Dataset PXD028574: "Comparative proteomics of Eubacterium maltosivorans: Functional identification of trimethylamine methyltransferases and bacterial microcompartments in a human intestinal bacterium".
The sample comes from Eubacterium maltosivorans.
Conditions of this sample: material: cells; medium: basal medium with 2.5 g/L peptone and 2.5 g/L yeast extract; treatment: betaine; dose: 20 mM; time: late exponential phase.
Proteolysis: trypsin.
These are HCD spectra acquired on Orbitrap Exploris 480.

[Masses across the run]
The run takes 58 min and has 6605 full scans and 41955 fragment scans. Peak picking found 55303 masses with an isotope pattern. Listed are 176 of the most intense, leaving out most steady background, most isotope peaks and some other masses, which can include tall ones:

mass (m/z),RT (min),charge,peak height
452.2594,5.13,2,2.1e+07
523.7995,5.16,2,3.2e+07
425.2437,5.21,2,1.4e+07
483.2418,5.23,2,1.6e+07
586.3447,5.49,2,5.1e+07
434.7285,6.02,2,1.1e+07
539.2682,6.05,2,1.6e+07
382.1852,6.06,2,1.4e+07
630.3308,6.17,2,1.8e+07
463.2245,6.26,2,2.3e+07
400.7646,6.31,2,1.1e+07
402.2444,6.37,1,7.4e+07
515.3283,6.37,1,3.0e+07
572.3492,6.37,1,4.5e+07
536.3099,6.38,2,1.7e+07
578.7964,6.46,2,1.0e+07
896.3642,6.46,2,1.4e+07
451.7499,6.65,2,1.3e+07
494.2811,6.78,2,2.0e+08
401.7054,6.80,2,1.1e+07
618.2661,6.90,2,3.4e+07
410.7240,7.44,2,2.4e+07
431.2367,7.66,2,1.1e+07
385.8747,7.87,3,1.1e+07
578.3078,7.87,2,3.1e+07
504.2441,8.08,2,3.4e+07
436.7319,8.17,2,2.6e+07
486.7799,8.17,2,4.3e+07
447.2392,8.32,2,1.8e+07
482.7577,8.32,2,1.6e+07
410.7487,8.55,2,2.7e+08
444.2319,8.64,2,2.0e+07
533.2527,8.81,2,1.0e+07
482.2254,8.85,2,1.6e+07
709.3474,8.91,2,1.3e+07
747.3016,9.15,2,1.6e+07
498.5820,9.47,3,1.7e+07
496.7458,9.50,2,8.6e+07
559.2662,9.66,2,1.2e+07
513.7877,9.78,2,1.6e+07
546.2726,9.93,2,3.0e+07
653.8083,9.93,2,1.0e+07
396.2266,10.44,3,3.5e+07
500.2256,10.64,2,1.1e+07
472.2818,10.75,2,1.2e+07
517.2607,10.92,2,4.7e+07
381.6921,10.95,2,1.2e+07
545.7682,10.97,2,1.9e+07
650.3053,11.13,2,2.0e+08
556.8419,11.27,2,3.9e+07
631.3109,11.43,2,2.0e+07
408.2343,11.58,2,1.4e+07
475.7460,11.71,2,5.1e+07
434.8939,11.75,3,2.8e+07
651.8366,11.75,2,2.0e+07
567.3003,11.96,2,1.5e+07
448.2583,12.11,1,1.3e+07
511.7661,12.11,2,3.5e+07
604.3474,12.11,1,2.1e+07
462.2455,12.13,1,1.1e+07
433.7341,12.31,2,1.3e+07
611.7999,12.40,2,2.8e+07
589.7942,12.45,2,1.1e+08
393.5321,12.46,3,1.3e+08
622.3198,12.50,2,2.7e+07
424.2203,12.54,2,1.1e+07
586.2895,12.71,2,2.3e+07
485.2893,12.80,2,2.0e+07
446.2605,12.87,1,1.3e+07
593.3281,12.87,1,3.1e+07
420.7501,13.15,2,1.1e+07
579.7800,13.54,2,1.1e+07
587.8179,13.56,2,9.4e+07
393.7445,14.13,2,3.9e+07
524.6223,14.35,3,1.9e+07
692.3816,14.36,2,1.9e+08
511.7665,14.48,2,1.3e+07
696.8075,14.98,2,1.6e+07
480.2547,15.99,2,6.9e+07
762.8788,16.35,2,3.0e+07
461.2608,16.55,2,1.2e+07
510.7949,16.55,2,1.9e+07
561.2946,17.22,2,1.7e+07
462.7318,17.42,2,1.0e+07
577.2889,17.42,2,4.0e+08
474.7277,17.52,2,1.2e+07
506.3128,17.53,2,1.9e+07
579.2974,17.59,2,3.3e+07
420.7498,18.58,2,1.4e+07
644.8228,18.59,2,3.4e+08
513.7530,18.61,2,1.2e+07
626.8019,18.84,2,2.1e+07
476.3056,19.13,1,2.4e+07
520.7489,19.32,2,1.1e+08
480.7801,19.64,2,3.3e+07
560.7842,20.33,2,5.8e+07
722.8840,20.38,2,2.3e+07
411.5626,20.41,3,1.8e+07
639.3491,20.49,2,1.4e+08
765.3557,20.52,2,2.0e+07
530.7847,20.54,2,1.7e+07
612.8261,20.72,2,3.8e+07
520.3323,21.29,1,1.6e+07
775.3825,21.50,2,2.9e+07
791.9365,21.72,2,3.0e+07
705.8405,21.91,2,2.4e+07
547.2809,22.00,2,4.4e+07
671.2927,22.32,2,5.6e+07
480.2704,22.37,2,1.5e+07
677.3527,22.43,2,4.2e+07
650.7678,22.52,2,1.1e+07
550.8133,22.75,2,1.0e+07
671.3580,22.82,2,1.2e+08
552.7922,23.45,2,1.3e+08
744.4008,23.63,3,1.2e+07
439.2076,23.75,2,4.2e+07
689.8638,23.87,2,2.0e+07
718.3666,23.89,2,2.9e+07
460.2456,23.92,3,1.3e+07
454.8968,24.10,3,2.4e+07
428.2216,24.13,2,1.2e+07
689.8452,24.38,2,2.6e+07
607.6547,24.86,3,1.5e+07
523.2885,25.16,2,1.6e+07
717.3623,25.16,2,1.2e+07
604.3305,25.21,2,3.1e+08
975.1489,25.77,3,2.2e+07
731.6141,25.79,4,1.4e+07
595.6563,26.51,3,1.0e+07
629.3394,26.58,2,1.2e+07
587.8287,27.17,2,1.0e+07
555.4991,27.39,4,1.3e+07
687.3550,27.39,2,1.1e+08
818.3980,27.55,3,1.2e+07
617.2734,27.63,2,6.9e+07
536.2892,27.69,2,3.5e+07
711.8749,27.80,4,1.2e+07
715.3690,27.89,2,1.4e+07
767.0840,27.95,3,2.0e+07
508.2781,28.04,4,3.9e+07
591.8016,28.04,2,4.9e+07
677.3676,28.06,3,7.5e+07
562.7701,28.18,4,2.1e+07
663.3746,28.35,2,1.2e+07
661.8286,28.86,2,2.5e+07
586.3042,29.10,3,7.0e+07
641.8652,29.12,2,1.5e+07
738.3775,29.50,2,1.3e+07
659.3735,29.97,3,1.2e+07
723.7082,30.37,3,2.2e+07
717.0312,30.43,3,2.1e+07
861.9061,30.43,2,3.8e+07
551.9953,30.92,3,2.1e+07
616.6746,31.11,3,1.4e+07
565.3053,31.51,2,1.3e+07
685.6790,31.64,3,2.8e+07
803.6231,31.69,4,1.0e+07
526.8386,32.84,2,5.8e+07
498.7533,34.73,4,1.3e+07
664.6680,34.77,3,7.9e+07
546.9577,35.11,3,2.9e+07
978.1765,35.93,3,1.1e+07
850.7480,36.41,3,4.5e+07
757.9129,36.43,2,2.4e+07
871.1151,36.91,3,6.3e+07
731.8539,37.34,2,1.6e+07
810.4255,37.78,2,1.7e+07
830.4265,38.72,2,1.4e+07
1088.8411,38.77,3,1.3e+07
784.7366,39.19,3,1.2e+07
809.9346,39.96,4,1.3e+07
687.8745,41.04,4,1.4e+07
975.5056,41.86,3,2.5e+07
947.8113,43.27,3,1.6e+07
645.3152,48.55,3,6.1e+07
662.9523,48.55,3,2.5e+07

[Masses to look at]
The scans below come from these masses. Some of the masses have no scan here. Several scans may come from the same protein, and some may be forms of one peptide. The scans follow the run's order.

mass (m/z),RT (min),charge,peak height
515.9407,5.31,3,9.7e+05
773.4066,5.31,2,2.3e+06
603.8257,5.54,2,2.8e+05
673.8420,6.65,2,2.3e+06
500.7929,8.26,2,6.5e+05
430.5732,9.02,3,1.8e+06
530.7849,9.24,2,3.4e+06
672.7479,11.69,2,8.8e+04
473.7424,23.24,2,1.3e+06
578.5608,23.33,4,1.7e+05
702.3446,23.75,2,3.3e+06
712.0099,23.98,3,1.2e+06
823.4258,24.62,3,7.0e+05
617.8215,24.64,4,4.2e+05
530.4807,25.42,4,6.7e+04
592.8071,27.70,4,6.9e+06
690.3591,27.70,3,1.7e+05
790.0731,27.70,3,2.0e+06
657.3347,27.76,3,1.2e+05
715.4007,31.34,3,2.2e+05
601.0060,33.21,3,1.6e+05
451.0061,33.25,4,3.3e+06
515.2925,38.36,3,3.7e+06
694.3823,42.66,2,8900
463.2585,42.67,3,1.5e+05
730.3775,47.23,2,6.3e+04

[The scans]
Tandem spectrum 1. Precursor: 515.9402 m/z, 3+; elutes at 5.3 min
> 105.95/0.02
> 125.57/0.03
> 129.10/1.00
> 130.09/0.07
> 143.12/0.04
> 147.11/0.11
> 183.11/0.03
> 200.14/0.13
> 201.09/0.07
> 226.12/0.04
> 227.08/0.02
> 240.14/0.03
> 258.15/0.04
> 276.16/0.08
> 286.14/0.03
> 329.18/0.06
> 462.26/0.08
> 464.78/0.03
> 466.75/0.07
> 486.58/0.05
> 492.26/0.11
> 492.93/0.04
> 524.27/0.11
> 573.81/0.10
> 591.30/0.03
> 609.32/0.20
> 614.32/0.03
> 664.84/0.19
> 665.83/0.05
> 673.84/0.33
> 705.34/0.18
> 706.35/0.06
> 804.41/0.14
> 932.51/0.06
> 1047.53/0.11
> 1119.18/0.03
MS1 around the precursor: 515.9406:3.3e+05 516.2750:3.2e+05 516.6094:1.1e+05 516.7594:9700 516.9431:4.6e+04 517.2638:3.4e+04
Explained peaks:
y(1) +K: 147.11
y(2) +E: 276.16
y(4) +SV: 462.26
y(5) +E: 591.30
y(6) +N: 705.34
y(7) +V: 804.41
y(8)(2+) +K: 466.75
y(9) +D: 1047.53
y(9)(2+): 524.27
y(10)(2+) +V: 573.81
y(11)(2+) +A: 609.32
y(12)(2+) +E: 673.84
y(13)(3+) +K: 492.26
b(2) +AK: 200.14
b(3) +E: 329.18
b(6) +AVD: 614.32
y(1)-H2O: 129.10
y(1)-NH3: 130.09
y(2)-H2O: 258.15
y(12)-H2O(2+): 664.84
b(2)-NH3: 183.11
int. EA: 201.09
Ranked matches:
- AKEAVDKVNESVEK	0.99
Source protein: YtxH domain-containing protein (CPZ25_000155, A0A4P9C3B5)

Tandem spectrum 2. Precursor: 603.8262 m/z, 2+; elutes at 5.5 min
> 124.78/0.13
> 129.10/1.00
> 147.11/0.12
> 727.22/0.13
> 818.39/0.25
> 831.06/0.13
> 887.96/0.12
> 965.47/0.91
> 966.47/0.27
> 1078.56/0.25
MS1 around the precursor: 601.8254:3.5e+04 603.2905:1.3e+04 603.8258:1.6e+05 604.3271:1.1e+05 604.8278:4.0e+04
Explained peaks:
y(1) +K: 147.11
y(7): 818.39
y(8) +F: 965.47
y(9) +I: 1078.56
y(1)-H2O: 129.10
Ranked matches:
- KIFTNQEAQK	0.90
Source protein: ATP-dependent protease ATPase subunit HslU (CPZ25_004790, A0A2A5TG64)

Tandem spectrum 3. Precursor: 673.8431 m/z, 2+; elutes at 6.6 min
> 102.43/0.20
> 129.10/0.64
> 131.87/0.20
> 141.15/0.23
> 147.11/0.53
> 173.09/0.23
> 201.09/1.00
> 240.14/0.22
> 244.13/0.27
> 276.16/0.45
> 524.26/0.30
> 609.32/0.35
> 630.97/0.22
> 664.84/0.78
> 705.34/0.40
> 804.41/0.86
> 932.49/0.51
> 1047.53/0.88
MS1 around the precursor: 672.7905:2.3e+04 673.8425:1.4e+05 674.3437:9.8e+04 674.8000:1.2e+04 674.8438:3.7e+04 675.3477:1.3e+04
Against scan 1, the neutral mass is about 199.13 Da lighter. The peaks in common include scan 1's y(1), y(2), y(6), y(7), y(9), y(9)(2+) and y(11)(2+).
Explained peaks:
y(1) +K: 147.11
y(2) +E: 276.16
y(6): 705.34
y(7) +V: 804.41
y(8) +K: 932.49
y(9) +D: 1047.53
y(9)(2+): 524.26
y(11)(2+) +AV: 609.32
b(2) +EA: 201.09
y(1)-H2O: 129.10
a(2): 173.09
prec-H2O(2+): 664.84
int. DK: 244.13
Ranked matches:
- EAVDKVNESVEK	0.99
Source protein: YtxH domain-containing protein (CPZ25_000155, A0A4P9C3B5)

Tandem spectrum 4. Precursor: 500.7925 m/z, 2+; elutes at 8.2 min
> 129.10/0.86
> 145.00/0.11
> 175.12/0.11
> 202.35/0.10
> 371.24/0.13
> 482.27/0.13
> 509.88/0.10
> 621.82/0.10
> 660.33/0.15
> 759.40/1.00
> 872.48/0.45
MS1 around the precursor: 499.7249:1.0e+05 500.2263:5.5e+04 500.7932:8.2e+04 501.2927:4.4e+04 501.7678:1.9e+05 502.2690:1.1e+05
Explained peaks:
y(1) +R: 175.12
y(5): 660.33
y(6) +V: 759.40
y(7) +I: 872.48
Ranked matches:
- KIVEELNR	0.99
Source protein: ATP-dependent protease ATPase subunit HslU (CPZ25_004790, A0A2A5TG64)

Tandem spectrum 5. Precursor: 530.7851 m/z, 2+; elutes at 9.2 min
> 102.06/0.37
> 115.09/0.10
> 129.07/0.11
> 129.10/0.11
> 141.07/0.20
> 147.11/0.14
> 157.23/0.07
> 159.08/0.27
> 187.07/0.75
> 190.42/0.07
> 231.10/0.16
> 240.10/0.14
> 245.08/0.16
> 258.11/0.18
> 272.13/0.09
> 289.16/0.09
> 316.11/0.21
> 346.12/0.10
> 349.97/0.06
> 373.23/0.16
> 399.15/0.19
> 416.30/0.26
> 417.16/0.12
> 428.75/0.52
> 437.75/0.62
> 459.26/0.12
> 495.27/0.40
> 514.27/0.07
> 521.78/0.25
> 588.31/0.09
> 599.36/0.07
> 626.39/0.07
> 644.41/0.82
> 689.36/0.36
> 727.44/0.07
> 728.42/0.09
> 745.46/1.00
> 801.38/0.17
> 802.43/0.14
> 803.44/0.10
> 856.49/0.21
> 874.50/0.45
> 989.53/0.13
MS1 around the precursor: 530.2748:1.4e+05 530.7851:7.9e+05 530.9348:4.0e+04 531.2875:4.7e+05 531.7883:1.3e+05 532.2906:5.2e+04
Explained peaks:
y(1) +K: 147.11
y(3) +RL: 416.30
y(5) +ID: 644.41
y(6) +T: 745.46
y(6)(2+): 373.23
y(7) +E: 874.50
y(7)(2+): 437.75
y(8) +D: 989.53
y(8)(2+): 495.27
b(2) +AD: 187.07
b(3) +E: 316.11
b(4) +T: 417.16
b(7) +IDR: 801.38
y(1)-H2O: 129.10
y(5)-H2O: 626.39
y(6)-H2O: 727.44
y(6)-NH3: 728.42
y(7)-H2O: 856.49
y(7)-H2O(2+): 428.75
b(4)-H2O: 399.15
a(2): 159.08
prec-H2O(2+): 521.78
int. ET: 231.10
int. DE: 245.08
int. DR: 272.13
int. DET: 346.12
imm. E: 102.06
Ranked matches:
- ADETIDRLK	0.99
Source protein: YtxH domain-containing protein (CPZ25_000155, A0A4P9C3B5)

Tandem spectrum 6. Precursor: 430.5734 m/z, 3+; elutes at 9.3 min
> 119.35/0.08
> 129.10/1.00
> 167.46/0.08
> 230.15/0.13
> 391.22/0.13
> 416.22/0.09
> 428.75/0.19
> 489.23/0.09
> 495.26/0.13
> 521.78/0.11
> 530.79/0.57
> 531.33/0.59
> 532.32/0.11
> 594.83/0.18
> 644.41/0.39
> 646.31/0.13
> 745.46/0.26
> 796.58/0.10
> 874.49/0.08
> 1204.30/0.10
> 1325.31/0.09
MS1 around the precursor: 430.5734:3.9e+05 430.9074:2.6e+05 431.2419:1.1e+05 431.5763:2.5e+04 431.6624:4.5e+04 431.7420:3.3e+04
Against scan 5, this peptide measures about 229.14 Da heavier. Recurring here: that scan's y(5), y(6), y(7) and y(8)(2+). Moved by the same mass: scan 5's b(2) to 416.22 (b(4) here), b(4) to 646.31 (b(6) here).
Explained peaks:
y(4): 531.33
y(5) +I: 644.41
y(6) +T: 745.46
y(7) +E: 874.49
y(8)(2+) +D: 495.26
y(9)(2+) +A: 530.79
y(10)(2+) +K: 594.83
b(2) +TK: 230.15
b(4) +AD: 416.22
b(6) +ET: 646.31
y(1)-H2O: 129.10
y(7)-H2O(2+): 428.75
y(9)-H2O(2+): 521.78
Ranked matches:
- TKADETIDRLK	0.99
Source protein: YtxH domain-containing protein (CPZ25_000155, A0A4P9C3B5)

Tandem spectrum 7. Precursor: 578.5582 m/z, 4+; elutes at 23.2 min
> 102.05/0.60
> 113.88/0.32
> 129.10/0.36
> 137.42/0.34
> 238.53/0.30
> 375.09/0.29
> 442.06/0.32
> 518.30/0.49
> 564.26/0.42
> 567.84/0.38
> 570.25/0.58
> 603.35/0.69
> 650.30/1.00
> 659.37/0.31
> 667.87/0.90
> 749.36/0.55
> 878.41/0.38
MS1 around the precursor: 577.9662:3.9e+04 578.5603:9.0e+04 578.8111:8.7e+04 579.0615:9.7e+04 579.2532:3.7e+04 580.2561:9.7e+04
Explained peaks:
y(6): 650.30
y(7) +V: 749.36
y(8) +E: 878.41
b(10)(2+): 518.30
b(11)(2+) +V: 567.84
b(12)(2+) +A: 603.35
b(13)(2+) +E: 667.87
y(1)-H2O: 129.10
b(13)-NH3(2+): 659.37
imm. E: 102.05
Ranked matches:
- DKIKVHTGVGVAEVEVSDDSVK	0.90
Source protein: Dihydrolipoyl dehydrogenase (lpdA, A0A4P9CBA1)

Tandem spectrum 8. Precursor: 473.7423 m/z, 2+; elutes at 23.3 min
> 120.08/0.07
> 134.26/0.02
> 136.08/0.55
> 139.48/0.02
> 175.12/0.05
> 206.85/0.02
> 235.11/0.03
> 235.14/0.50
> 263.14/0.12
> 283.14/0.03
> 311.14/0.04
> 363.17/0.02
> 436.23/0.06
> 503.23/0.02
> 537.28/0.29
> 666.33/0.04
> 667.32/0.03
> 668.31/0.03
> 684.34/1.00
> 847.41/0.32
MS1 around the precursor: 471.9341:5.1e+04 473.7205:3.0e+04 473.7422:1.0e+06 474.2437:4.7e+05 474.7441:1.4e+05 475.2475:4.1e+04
Explained peaks:
y(1) +R: 175.12
y(3) +NF: 436.23
y(4) +T: 537.28
y(5) +F: 684.34
y(6) +Y: 847.41
b(2) +VY: 263.14
y(5)-H2O: 666.33
y(5)-NH3: 667.32
a(2): 235.14
int. YF-CO: 283.14
int. YF: 311.14
int. FTN: 363.17
imm. F: 120.08
imm. Y: 136.08
Ranked matches:
- VYFTNFR	0.99
Source protein: DUF362 domain-containing protein (CPZ25_005940, A0A2A5T8E3)

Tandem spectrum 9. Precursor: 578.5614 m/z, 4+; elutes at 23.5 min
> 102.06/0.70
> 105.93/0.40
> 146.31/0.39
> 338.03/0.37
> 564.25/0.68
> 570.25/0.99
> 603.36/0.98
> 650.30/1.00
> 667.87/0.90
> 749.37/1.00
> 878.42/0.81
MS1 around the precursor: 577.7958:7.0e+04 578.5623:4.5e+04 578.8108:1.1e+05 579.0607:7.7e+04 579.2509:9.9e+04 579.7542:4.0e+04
The same precursor as scan 7 and at about the same time. Recurring here: scan 7's b(12)(2+), b(13)(2+), y(6), y(7) and y(8).
Explained peaks:
y(6): 650.30
y(7) +V: 749.37
y(8) +E: 878.42
b(12)(2+): 603.36
b(13)(2+) +E: 667.87
imm. E: 102.06
Ranked matches:
- DKIKVHTGVGVAEVEVSDDSVK	0.60
Source protein: Dihydrolipoyl dehydrogenase (lpdA, A0A4P9CBA1), if the peptide is right

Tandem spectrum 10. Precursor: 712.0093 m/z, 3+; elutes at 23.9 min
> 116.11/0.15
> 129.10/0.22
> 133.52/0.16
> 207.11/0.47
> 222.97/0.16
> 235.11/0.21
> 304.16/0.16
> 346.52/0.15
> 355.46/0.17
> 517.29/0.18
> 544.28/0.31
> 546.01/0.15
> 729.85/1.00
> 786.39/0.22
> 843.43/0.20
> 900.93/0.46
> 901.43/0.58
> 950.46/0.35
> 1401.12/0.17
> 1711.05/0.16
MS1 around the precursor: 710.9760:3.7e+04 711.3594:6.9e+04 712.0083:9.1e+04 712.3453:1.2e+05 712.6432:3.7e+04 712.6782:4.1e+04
Explained peaks:
y(4): 517.29
y(10)(2+): 544.28
y(14)(2+): 729.85
y(15)(2+) +L: 786.39
y(16)(2+) +N: 843.43
y(17)(2+) +D: 900.93
y(18)(2+) +V: 950.46
b(2) +SF: 235.11
a(2): 207.11
y(17)(2+) iso1: 901.43
Ranked matches:
- SFVDNLGAQDAGVEVDERGR	0.90
Source protein: Dihydrolipoyl dehydrogenase (lpdA, A0A4P9CBA1)

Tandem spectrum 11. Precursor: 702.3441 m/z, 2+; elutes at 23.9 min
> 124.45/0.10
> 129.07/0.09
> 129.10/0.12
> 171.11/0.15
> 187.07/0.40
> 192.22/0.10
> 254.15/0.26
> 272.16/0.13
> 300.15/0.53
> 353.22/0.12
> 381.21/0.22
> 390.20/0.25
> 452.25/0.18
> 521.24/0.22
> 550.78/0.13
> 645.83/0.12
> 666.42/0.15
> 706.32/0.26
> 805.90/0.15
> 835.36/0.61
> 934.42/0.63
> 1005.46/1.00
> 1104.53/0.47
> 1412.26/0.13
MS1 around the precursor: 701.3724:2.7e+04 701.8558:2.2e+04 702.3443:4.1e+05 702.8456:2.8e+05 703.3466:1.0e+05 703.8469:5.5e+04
Explained peaks:
y(4): 390.20
y(5) +M: 521.24
y(7) +NA: 706.32
y(8) +E: 835.36
y(9) +V: 934.42
y(10) +A: 1005.46
y(11) +V: 1104.53
b(2) +EG: 187.07
b(3) +I: 300.15
y(1)-H2O: 129.10
b(4)-H2O: 381.21
b(5)-H2O: 452.25
a(3): 272.16
int. GA: 129.07
int. GI: 171.11
Ranked matches:
- EGIVAVENAMGADK	0.99
Source protein: Dihydrolipoyl dehydrogenase (lpdA, A0A4P9CBA1)

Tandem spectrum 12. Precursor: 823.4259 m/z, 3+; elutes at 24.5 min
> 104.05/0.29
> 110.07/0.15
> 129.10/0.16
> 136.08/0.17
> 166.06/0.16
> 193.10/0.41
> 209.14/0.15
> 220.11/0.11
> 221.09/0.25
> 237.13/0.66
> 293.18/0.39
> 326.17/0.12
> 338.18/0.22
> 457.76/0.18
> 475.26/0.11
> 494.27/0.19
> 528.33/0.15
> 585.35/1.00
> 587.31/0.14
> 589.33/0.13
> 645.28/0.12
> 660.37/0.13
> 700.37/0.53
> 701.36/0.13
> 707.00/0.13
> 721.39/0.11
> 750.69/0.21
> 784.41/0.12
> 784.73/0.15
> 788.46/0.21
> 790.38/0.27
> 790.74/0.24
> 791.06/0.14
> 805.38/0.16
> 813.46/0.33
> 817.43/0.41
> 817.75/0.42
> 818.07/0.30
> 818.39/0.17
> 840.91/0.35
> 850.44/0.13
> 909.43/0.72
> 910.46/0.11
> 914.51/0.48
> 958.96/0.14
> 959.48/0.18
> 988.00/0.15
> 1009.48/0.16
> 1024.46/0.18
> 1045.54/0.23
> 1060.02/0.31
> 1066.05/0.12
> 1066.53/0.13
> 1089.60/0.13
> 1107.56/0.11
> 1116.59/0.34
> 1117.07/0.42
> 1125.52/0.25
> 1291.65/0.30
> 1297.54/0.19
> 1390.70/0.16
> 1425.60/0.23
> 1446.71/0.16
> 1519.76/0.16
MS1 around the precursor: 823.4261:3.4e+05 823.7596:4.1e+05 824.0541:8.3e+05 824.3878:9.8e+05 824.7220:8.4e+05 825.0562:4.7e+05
Explained peaks:
y(6): 589.33
y(7) +A: 660.37
y(8) +K: 788.46
y(11) +DSV: 1089.60
y(13) +SD: 1291.65
y(14) +V: 1390.70
y(15) +E: 1519.76
y(19)(2+): 959.48
y(20)(2+) +G: 988.00
y(22)(2+) +GV: 1066.05
y(23)(2+) +T: 1116.59
b(2) +VH: 237.13
b(3) +T: 338.18
b(5) +GV: 494.27
b(8) +GVA: 721.39
b(9) +E: 850.44
b(10)(2+) +V: 475.26
b(17)(2+): 840.91
y(1)-H2O: 129.10
y(23)-H2O(2+): 1107.56
a(2): 209.14
prec-H2O(3+): 817.43
prec-NH3(3+): 817.75
imm. H: 110.07
Ranked matches:
- VHTGVGVAEVEVSDDSVKASLANGK	0.99
Source protein: Dihydrolipoyl dehydrogenase (lpdA, A0A4P9CBA1)
Likely co-fragmented peptide: GYMTTVHAYTGDQMTLDGPQRK (3+, m/z 824.05): b(2) 221.09, y(4) 528.33, y(5) 585.35, y(6) 700.37, y(7) 813.46, y(8) 914.51, y(9) 1045.54, b(12) 1297.54, y(13) 1446.71

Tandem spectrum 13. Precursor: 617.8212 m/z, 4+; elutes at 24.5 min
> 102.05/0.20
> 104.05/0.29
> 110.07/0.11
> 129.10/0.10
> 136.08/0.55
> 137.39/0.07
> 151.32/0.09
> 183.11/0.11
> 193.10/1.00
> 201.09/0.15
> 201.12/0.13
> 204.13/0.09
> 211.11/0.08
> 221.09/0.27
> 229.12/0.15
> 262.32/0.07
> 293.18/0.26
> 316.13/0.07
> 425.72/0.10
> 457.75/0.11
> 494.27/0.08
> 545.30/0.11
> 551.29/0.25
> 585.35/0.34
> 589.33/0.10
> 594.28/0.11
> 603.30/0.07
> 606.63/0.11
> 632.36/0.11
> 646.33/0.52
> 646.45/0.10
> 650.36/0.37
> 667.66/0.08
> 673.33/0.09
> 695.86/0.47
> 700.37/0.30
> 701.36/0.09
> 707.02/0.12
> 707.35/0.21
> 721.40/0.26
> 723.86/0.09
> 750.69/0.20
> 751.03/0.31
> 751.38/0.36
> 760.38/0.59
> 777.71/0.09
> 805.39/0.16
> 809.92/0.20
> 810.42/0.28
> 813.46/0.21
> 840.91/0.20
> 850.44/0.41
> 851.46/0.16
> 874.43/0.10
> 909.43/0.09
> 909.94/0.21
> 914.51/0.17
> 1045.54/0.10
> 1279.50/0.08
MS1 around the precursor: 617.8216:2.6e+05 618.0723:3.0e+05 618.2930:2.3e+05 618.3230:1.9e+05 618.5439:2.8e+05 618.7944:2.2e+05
The same neutral mass as scan 12, in a different charge state and at about the same time. Recurring here: scan 12's b(5), b(8), b(9), b(17)(2+) and y(6).
Explained peaks:
y(2) +GK: 204.13
y(6): 589.33
y(11)(2+): 545.30
y(13)(2+) +SD: 646.33
y(14)(2+) +V: 695.86
y(15)(2+) +E: 760.38
y(16)(2+) +V: 809.92
y(17)(2+) +E: 874.43
b(5): 494.27
b(6) +G: 551.29
b(7) +V: 650.36
b(8) +A: 721.40
b(9) +E: 850.44
b(9)(2+): 425.72
b(17)(2+): 840.91
y(1)-H2O: 129.10
y(15)-H2O(2+): 751.38
b(7)-H2O: 632.36
imm. E: 102.05
imm. H: 110.07
y(16)(2+) iso1: 810.42
Ranked matches:
- VHTGVGVAEVEVSDDSVKASLANGK	0.98
Source protein: Dihydrolipoyl dehydrogenase (lpdA, A0A4P9CBA1)
Likely co-fragmented peptide: GYMTTVHAYTGDQMTLDGPQRK (4+, m/z 618.29): b(2) 221.09, y(5) 585.35, y(6) 700.37, y(7) 813.46, y(8) 914.51, y(9) 1045.54

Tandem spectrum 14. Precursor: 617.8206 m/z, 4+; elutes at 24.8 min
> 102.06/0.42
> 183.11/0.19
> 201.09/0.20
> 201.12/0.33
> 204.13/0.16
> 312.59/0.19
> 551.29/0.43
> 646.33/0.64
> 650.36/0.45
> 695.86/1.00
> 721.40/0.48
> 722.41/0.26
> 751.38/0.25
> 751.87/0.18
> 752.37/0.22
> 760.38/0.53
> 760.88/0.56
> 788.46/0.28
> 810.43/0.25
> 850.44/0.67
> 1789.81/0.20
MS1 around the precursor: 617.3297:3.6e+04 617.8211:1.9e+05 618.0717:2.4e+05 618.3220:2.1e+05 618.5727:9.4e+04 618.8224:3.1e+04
The same precursor as scan 13 and at about the same time. Recurring here: that scan's b(6), b(7), b(8), b(9), y(2), y(13)(2+), y(14)(2+) and y(15)(2+).
Explained peaks:
y(2) +GK: 204.13
y(8): 788.46
y(13)(2+): 646.33
y(14)(2+) +V: 695.86
y(15)(2+) +E: 760.38
b(6): 551.29
b(7) +V: 650.36
b(8) +A: 721.40
b(9) +E: 850.44
y(15)-H2O(2+): 751.38
y(15)-NH3(2+): 751.87
int. SL-H2O: 183.11
int. AE: 201.09
int. SL: 201.12
imm. E: 102.06
y(15)-NH3(2+) iso1: 752.37
y(15)(2+) iso1: 760.88
Ranked matches:
- VHTGVGVAEVEVSDDSVKASLANGK	0.90
Source protein: Dihydrolipoyl dehydrogenase (lpdA, A0A4P9CBA1)

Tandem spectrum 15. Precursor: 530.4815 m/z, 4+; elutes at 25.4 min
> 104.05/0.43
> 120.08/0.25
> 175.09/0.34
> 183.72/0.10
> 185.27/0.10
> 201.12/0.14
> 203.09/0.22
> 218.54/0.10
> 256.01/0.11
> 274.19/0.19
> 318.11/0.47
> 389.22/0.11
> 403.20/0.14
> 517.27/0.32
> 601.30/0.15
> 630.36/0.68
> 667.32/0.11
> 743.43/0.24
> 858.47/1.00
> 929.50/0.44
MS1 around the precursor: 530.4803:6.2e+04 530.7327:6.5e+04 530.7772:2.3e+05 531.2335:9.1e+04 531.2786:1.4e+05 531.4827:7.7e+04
Explained peaks: -
Ranked matches: unassigned
Several fragments fit a peptide of similar m/z: MADILQDVR (2+, m/z 530.78): b(2) 203.09, y(2) 274.19, b(3) 318.11, y(4) 517.27, y(5) 630.36, y(7) 858.47, y(8) 929.50

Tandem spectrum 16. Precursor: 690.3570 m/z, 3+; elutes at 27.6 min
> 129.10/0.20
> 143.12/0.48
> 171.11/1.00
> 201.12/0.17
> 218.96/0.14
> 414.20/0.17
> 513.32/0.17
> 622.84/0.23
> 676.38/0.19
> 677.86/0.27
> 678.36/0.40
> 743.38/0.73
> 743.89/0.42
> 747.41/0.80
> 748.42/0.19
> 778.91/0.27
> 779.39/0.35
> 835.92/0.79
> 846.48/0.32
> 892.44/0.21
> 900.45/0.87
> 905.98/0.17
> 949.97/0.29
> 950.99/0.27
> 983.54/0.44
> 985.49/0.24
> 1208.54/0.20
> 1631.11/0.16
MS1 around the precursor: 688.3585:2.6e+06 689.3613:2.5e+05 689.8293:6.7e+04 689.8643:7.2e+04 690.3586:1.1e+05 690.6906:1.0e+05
Explained peaks:
y(5): 513.32
y(6) +Y: 676.38
y(7) +A: 747.41
y(8) +V: 846.48
y(9) +H: 983.54
y(13)(2+): 677.86
y(14)(2+) +M: 743.38
y(15)(2+) +A: 778.91
y(16)(2+) +N: 835.92
y(17)(2+) +E: 900.45
y(18)(2+) +V: 949.97
y(19)(2+) +A: 985.49
b(2) +VA: 171.11
a(2): 143.12
int. AVEN: 414.20
y(13)(2+) iso1: 678.36
Ranked matches:
- VAVENAMGADKHVAYAAVPR	0.99
Source protein: Dihydrolipoyl dehydrogenase (lpdA, A0A4P9CBA1)

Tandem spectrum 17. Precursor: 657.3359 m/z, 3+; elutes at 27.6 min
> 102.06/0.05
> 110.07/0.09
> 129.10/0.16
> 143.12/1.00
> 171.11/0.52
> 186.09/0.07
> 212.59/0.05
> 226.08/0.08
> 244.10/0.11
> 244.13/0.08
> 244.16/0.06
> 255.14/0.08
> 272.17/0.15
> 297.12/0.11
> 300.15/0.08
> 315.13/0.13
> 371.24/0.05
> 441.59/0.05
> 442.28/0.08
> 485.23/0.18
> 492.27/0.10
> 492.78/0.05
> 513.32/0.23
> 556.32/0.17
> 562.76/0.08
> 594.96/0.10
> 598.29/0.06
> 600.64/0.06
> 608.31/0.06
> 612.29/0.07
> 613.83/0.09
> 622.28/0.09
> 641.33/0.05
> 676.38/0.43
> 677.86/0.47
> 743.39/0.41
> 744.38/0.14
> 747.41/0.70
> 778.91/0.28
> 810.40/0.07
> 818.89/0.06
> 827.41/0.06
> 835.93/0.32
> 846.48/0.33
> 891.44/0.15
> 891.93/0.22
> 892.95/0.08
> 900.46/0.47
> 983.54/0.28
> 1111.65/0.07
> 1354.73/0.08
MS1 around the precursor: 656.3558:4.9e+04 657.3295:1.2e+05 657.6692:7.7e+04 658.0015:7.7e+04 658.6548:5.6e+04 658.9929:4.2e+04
Compared with scan 16, the neutral mass is about 99.06 Da lighter. Recurring here: scan 16's y(7), y(8), y(9), y(13)(2+), y(14)(2+), y(15)(2+), y(16)(2+) and y(17)(2+).
Explained peaks:
y(2) +PR: 272.17
y(3) +V: 371.24
y(4) +A: 442.28
y(5) +A: 513.32
y(6) +Y: 676.38
y(7) +A: 747.41
y(8) +V: 846.48
y(9) +H: 983.54
y(9)(2+): 492.27
y(10)(2+) +K: 556.32
y(11)(2+) +D: 613.83
y(13) +GA: 1354.73
y(13)(2+): 677.86
y(14)(2+) +M: 743.39
y(15)(2+) +A: 778.91
y(16)(2+) +N: 835.93
y(17)(2+) +E: 900.46
b(2) +AV: 171.11
b(3) +E: 300.15
b(5) +NA: 485.23
b(11)(2+): 562.76
b(12)(2+) +V: 612.29
y(2)-NH3: 255.14
y(16)-NH3(2+): 827.41
y(17)-H2O(2+): 891.44
y(17)-NH3(2+): 891.93
a(2): 143.12
int. NA: 186.09
int. DK: 244.13
int. ENA-H2O: 297.12
int. ENA: 315.13
imm. E: 102.06
imm. H: 110.07
Ranked matches:
- AVENAMGADKHVAYAAVPR	0.99
Source protein: Dihydrolipoyl dehydrogenase (lpdA, A0A4P9CBA1)

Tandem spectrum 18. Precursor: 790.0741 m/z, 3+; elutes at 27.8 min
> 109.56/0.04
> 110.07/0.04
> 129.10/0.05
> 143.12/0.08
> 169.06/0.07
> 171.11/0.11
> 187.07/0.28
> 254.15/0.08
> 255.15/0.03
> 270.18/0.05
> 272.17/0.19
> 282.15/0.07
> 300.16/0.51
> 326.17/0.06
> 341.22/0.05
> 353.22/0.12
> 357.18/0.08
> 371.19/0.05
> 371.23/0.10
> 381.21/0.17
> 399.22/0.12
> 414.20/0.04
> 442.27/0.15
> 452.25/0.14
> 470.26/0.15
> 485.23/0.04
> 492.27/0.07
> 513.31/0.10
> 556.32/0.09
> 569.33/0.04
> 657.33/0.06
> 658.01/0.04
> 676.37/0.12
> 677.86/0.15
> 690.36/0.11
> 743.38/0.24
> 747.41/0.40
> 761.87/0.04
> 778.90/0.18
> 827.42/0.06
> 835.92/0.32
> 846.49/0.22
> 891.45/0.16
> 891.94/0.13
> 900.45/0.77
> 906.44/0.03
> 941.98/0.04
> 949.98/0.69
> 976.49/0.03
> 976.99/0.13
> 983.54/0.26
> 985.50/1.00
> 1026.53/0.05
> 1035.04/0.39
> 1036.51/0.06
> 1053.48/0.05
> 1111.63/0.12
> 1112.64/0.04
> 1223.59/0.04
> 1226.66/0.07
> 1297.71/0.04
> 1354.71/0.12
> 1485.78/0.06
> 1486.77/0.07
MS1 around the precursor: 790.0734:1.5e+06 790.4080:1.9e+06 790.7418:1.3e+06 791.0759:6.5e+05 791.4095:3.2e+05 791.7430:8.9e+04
Compared with scan 16, the neutral mass is about 299.15 Da heavier. The two peak together, so the shorter may have broken off the longer in the ion source. Recurring here: scan 16's y(9), y(13)(2+), y(14)(2+), y(15)(2+), y(16)(2+), y(17)(2+), y(18)(2+) and y(19)(2+). Shifted by that mass: scan 16's b(2) to 470.26 (b(5) here).
Explained peaks:
y(2) +PR: 272.17
y(3) +V: 371.23
y(4) +A: 442.27
y(5) +A: 513.31
y(6) +Y: 676.37
y(7) +A: 747.41
y(8) +V: 846.49
y(9) +H: 983.54
y(9)(2+): 492.27
y(10) +K: 1111.63
y(10)(2+): 556.32
y(11) +D: 1226.66
y(12) +A: 1297.71
y(13) +G: 1354.71
y(13)(2+): 677.86
y(14) +M: 1485.78
y(14)(2+): 743.38
y(15)(2+) +A: 778.90
y(16)(2+) +N: 835.92
y(17)(2+) +E: 900.45
y(18)(2+) +V: 949.98
y(19)(2+) +A: 985.50
y(20)(2+) +V: 1035.04
y(20)(3+): 690.36
b(2) +EG: 187.07
b(3) +I: 300.16
b(4) +V: 399.22
b(5) +A: 470.26
b(6) +V: 569.33
b(15)(2+): 761.87
y(2)-NH3: 255.15
y(16)-NH3(2+): 827.42
y(17)-H2O(2+): 891.45
y(17)-NH3(2+): 891.94
y(19)-H2O(2+): 976.49
y(19)-NH3(2+): 976.99
y(20)-NH3(2+): 1026.53
b(2)-H2O: 169.06
b(3)-H2O: 282.15
b(4)-H2O: 381.21
b(5)-H2O: 452.25
int. GI-CO: 143.12
int. GI: 171.11
int. GIV: 270.18
int. GIVA: 341.22
int. AVEN: 414.20
imm. H: 110.07
y(14) iso1: 1486.77
Ranked matches:
- EGIVAVENAMGADKHVAYAAVPR	0.99
Source protein: Dihydrolipoyl dehydrogenase (lpdA, A0A4P9CBA1)

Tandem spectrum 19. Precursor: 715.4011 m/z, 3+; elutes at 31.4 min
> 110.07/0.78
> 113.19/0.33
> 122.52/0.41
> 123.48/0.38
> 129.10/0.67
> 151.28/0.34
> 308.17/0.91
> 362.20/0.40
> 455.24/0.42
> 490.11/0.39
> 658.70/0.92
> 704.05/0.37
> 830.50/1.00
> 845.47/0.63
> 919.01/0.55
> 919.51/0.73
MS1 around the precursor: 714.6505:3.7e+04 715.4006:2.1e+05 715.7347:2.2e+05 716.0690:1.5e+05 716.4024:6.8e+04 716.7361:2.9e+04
Explained peaks:
y(4): 362.20
y(8): 830.50
y(15)(2+): 845.47
y(16)(2+) +F: 919.01
y(17)(3+) +H: 658.70
b(3) +GIH: 308.17
b(4) +F: 455.24
y(1)-H2O: 129.10
imm. H: 110.07
y(16)(2+) iso1: 919.51
Ranked matches:
- GIHFLFEENKVNLIKGTGK	0.60
Source protein: Dihydrolipoyl dehydrogenase (lpdA, A0A4P9CBA1), if the peptide is right

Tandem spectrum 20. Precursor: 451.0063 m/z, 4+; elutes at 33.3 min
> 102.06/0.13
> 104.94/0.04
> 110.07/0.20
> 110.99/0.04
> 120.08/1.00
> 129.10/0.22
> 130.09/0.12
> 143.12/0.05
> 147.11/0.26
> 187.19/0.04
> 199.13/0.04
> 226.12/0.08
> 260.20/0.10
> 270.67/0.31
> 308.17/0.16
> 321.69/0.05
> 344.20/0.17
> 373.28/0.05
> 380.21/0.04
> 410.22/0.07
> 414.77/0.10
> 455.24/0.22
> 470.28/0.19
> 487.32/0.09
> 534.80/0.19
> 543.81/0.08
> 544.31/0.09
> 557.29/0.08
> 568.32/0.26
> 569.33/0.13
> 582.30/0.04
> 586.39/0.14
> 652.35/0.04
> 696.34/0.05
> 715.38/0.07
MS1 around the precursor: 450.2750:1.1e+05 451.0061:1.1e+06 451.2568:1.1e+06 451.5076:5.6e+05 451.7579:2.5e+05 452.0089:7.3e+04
Explained peaks:
y(1) +K: 147.11
y(2) +I: 260.20
y(3) +L: 373.28
y(4) +N: 487.32
y(5) +V: 586.39
y(7)(2+) +NK: 414.77
y(9)(2+) +EE: 543.81
y(13)(3+): 544.31
b(3) +GIH: 308.17
b(4) +F: 455.24
b(5) +L: 568.32
b(6) +F: 715.38
y(1)-H2O: 129.10
y(1)-NH3: 130.09
y(8)-H2O(2+): 470.28
y(9)-H2O(2+): 534.80
a(2): 143.12
imm. E: 102.06
imm. H: 110.07
imm. F: 120.08
Ranked matches:
- GIHFLFEENKVNLIK	0.99
Source protein: Dihydrolipoyl dehydrogenase (lpdA, A0A4P9CBA1)

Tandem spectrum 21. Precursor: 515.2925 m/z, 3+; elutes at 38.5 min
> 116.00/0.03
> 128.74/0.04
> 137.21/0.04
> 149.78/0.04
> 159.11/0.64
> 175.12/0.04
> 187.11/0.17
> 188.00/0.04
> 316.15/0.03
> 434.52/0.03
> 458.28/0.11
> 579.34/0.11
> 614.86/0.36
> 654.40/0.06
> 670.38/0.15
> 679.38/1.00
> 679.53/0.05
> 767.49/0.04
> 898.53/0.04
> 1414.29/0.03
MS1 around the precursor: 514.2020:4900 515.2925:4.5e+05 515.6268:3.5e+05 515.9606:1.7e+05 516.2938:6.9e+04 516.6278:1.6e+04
Explained peaks:
y(1) +R: 175.12
y(8)(2+): 458.28
y(10)(2+) +EI: 579.34
y(11)(2+) +A: 614.86
y(12)(2+) +E: 679.38
b(2) +SV: 187.11
b(3) +E: 316.15
y(6)-NH3: 654.40
y(7)-NH3: 767.49
y(8)-NH3: 898.53
y(12)-H2O(2+): 670.38
a(2): 159.11
Ranked matches:
- SVEAEIMLVAIGRR	0.90
Source protein: Dihydrolipoyl dehydrogenase (lpdA, A0A4P9CBA1)

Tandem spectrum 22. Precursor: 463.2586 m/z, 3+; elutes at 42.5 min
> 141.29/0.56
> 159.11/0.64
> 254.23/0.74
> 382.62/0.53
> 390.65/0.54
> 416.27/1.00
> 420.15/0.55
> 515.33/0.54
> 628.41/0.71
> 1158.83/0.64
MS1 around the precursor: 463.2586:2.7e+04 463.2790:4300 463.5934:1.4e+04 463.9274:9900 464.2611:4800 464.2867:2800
Explained peaks:
y(4): 416.27
y(5) +V: 515.33
y(6) +L: 628.41
a(2): 159.11
Ranked matches:
- SVEAEIMLVAIGR	0.90
Source protein: Dihydrolipoyl dehydrogenase (lpdA, A0A4P9CBA1)

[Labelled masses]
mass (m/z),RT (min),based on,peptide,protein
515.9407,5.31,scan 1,AKEAVDKVNESVEK,YtxH domain-containing protein (A0A4P9C3B5)
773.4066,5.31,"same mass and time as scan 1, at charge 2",AKEAVDKVNESVEK,YtxH domain-containing protein (A0A4P9C3B5)
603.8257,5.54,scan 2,KIFTNQEAQK,ATP-dependent protease ATPase subunit HslU (A0A2A5TG64)
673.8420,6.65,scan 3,EAVDKVNESVEK,YtxH domain-containing protein (A0A4P9C3B5)
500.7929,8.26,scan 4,KIVEELNR,ATP-dependent protease ATPase subunit HslU (A0A2A5TG64)
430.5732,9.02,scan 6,TKADETIDRLK,YtxH domain-containing protein (A0A4P9C3B5)
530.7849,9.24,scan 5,ADETIDRLK,YtxH domain-containing protein (A0A4P9C3B5)
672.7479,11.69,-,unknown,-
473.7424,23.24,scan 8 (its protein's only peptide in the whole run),VYFTNFR,DUF362 domain-containing protein (A0A2A5T8E3) (rests on one peptide)
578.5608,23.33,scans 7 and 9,DKIKVHTGVGVAEVEVSDDSVK,lpdA
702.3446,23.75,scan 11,EGIVAVENAMGADK,lpdA
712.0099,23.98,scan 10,SFVDNLGAQDAGVEVDERGR,lpdA
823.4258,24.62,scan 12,VHTGVGVAEVEVSDDSVKASLANGK,lpdA
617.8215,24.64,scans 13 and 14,VHTGVGVAEVEVSDDSVKASLANGK,lpdA
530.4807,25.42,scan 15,unknown,-
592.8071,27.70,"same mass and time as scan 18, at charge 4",EGIVAVENAMGADKHVAYAAVPR,lpdA
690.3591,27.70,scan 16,VAVENAMGADKHVAYAAVPR,lpdA
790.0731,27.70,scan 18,EGIVAVENAMGADKHVAYAAVPR,lpdA
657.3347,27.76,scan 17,AVENAMGADKHVAYAAVPR,lpdA
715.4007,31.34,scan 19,GIHFLFEENKVNLIKGTGK (uncertain),"lpdA, if the peptide is right"
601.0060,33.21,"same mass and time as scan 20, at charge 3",GIHFLFEENKVNLIK,lpdA
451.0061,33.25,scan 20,GIHFLFEENKVNLIK,lpdA
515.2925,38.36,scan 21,SVEAEIMLVAIGRR,lpdA
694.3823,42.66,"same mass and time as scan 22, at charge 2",SVEAEIMLVAIGR,lpdA
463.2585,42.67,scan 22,SVEAEIMLVAIGR,lpdA
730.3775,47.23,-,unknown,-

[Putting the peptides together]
- Scans 1, 3, 5 and 6: 4 peptides of YtxH domain-containing protein (CPZ25_000155, A0A4P9C3B5). These scans cover residues 22-35 and 82-92 of its 119 residues.
- Scans 2 and 4: 2 peptides of ATP-dependent protease ATPase subunit HslU (CPZ25_004790, A0A2A5TG64). These scans cover residues 10-17 and 253-262 of its 473 residues.
- Scans 7, 10, 11, 12, 13, 14, 16, 17, 18, 20, 21 and 22: 10 peptides of Dihydrolipoyl dehydrogenase (lpdA, A0A4P9CBA1). These scans cover residues 94-108, 224-286 and 319-341 of its 457 residues. Scans 9 and 19 may belong here too.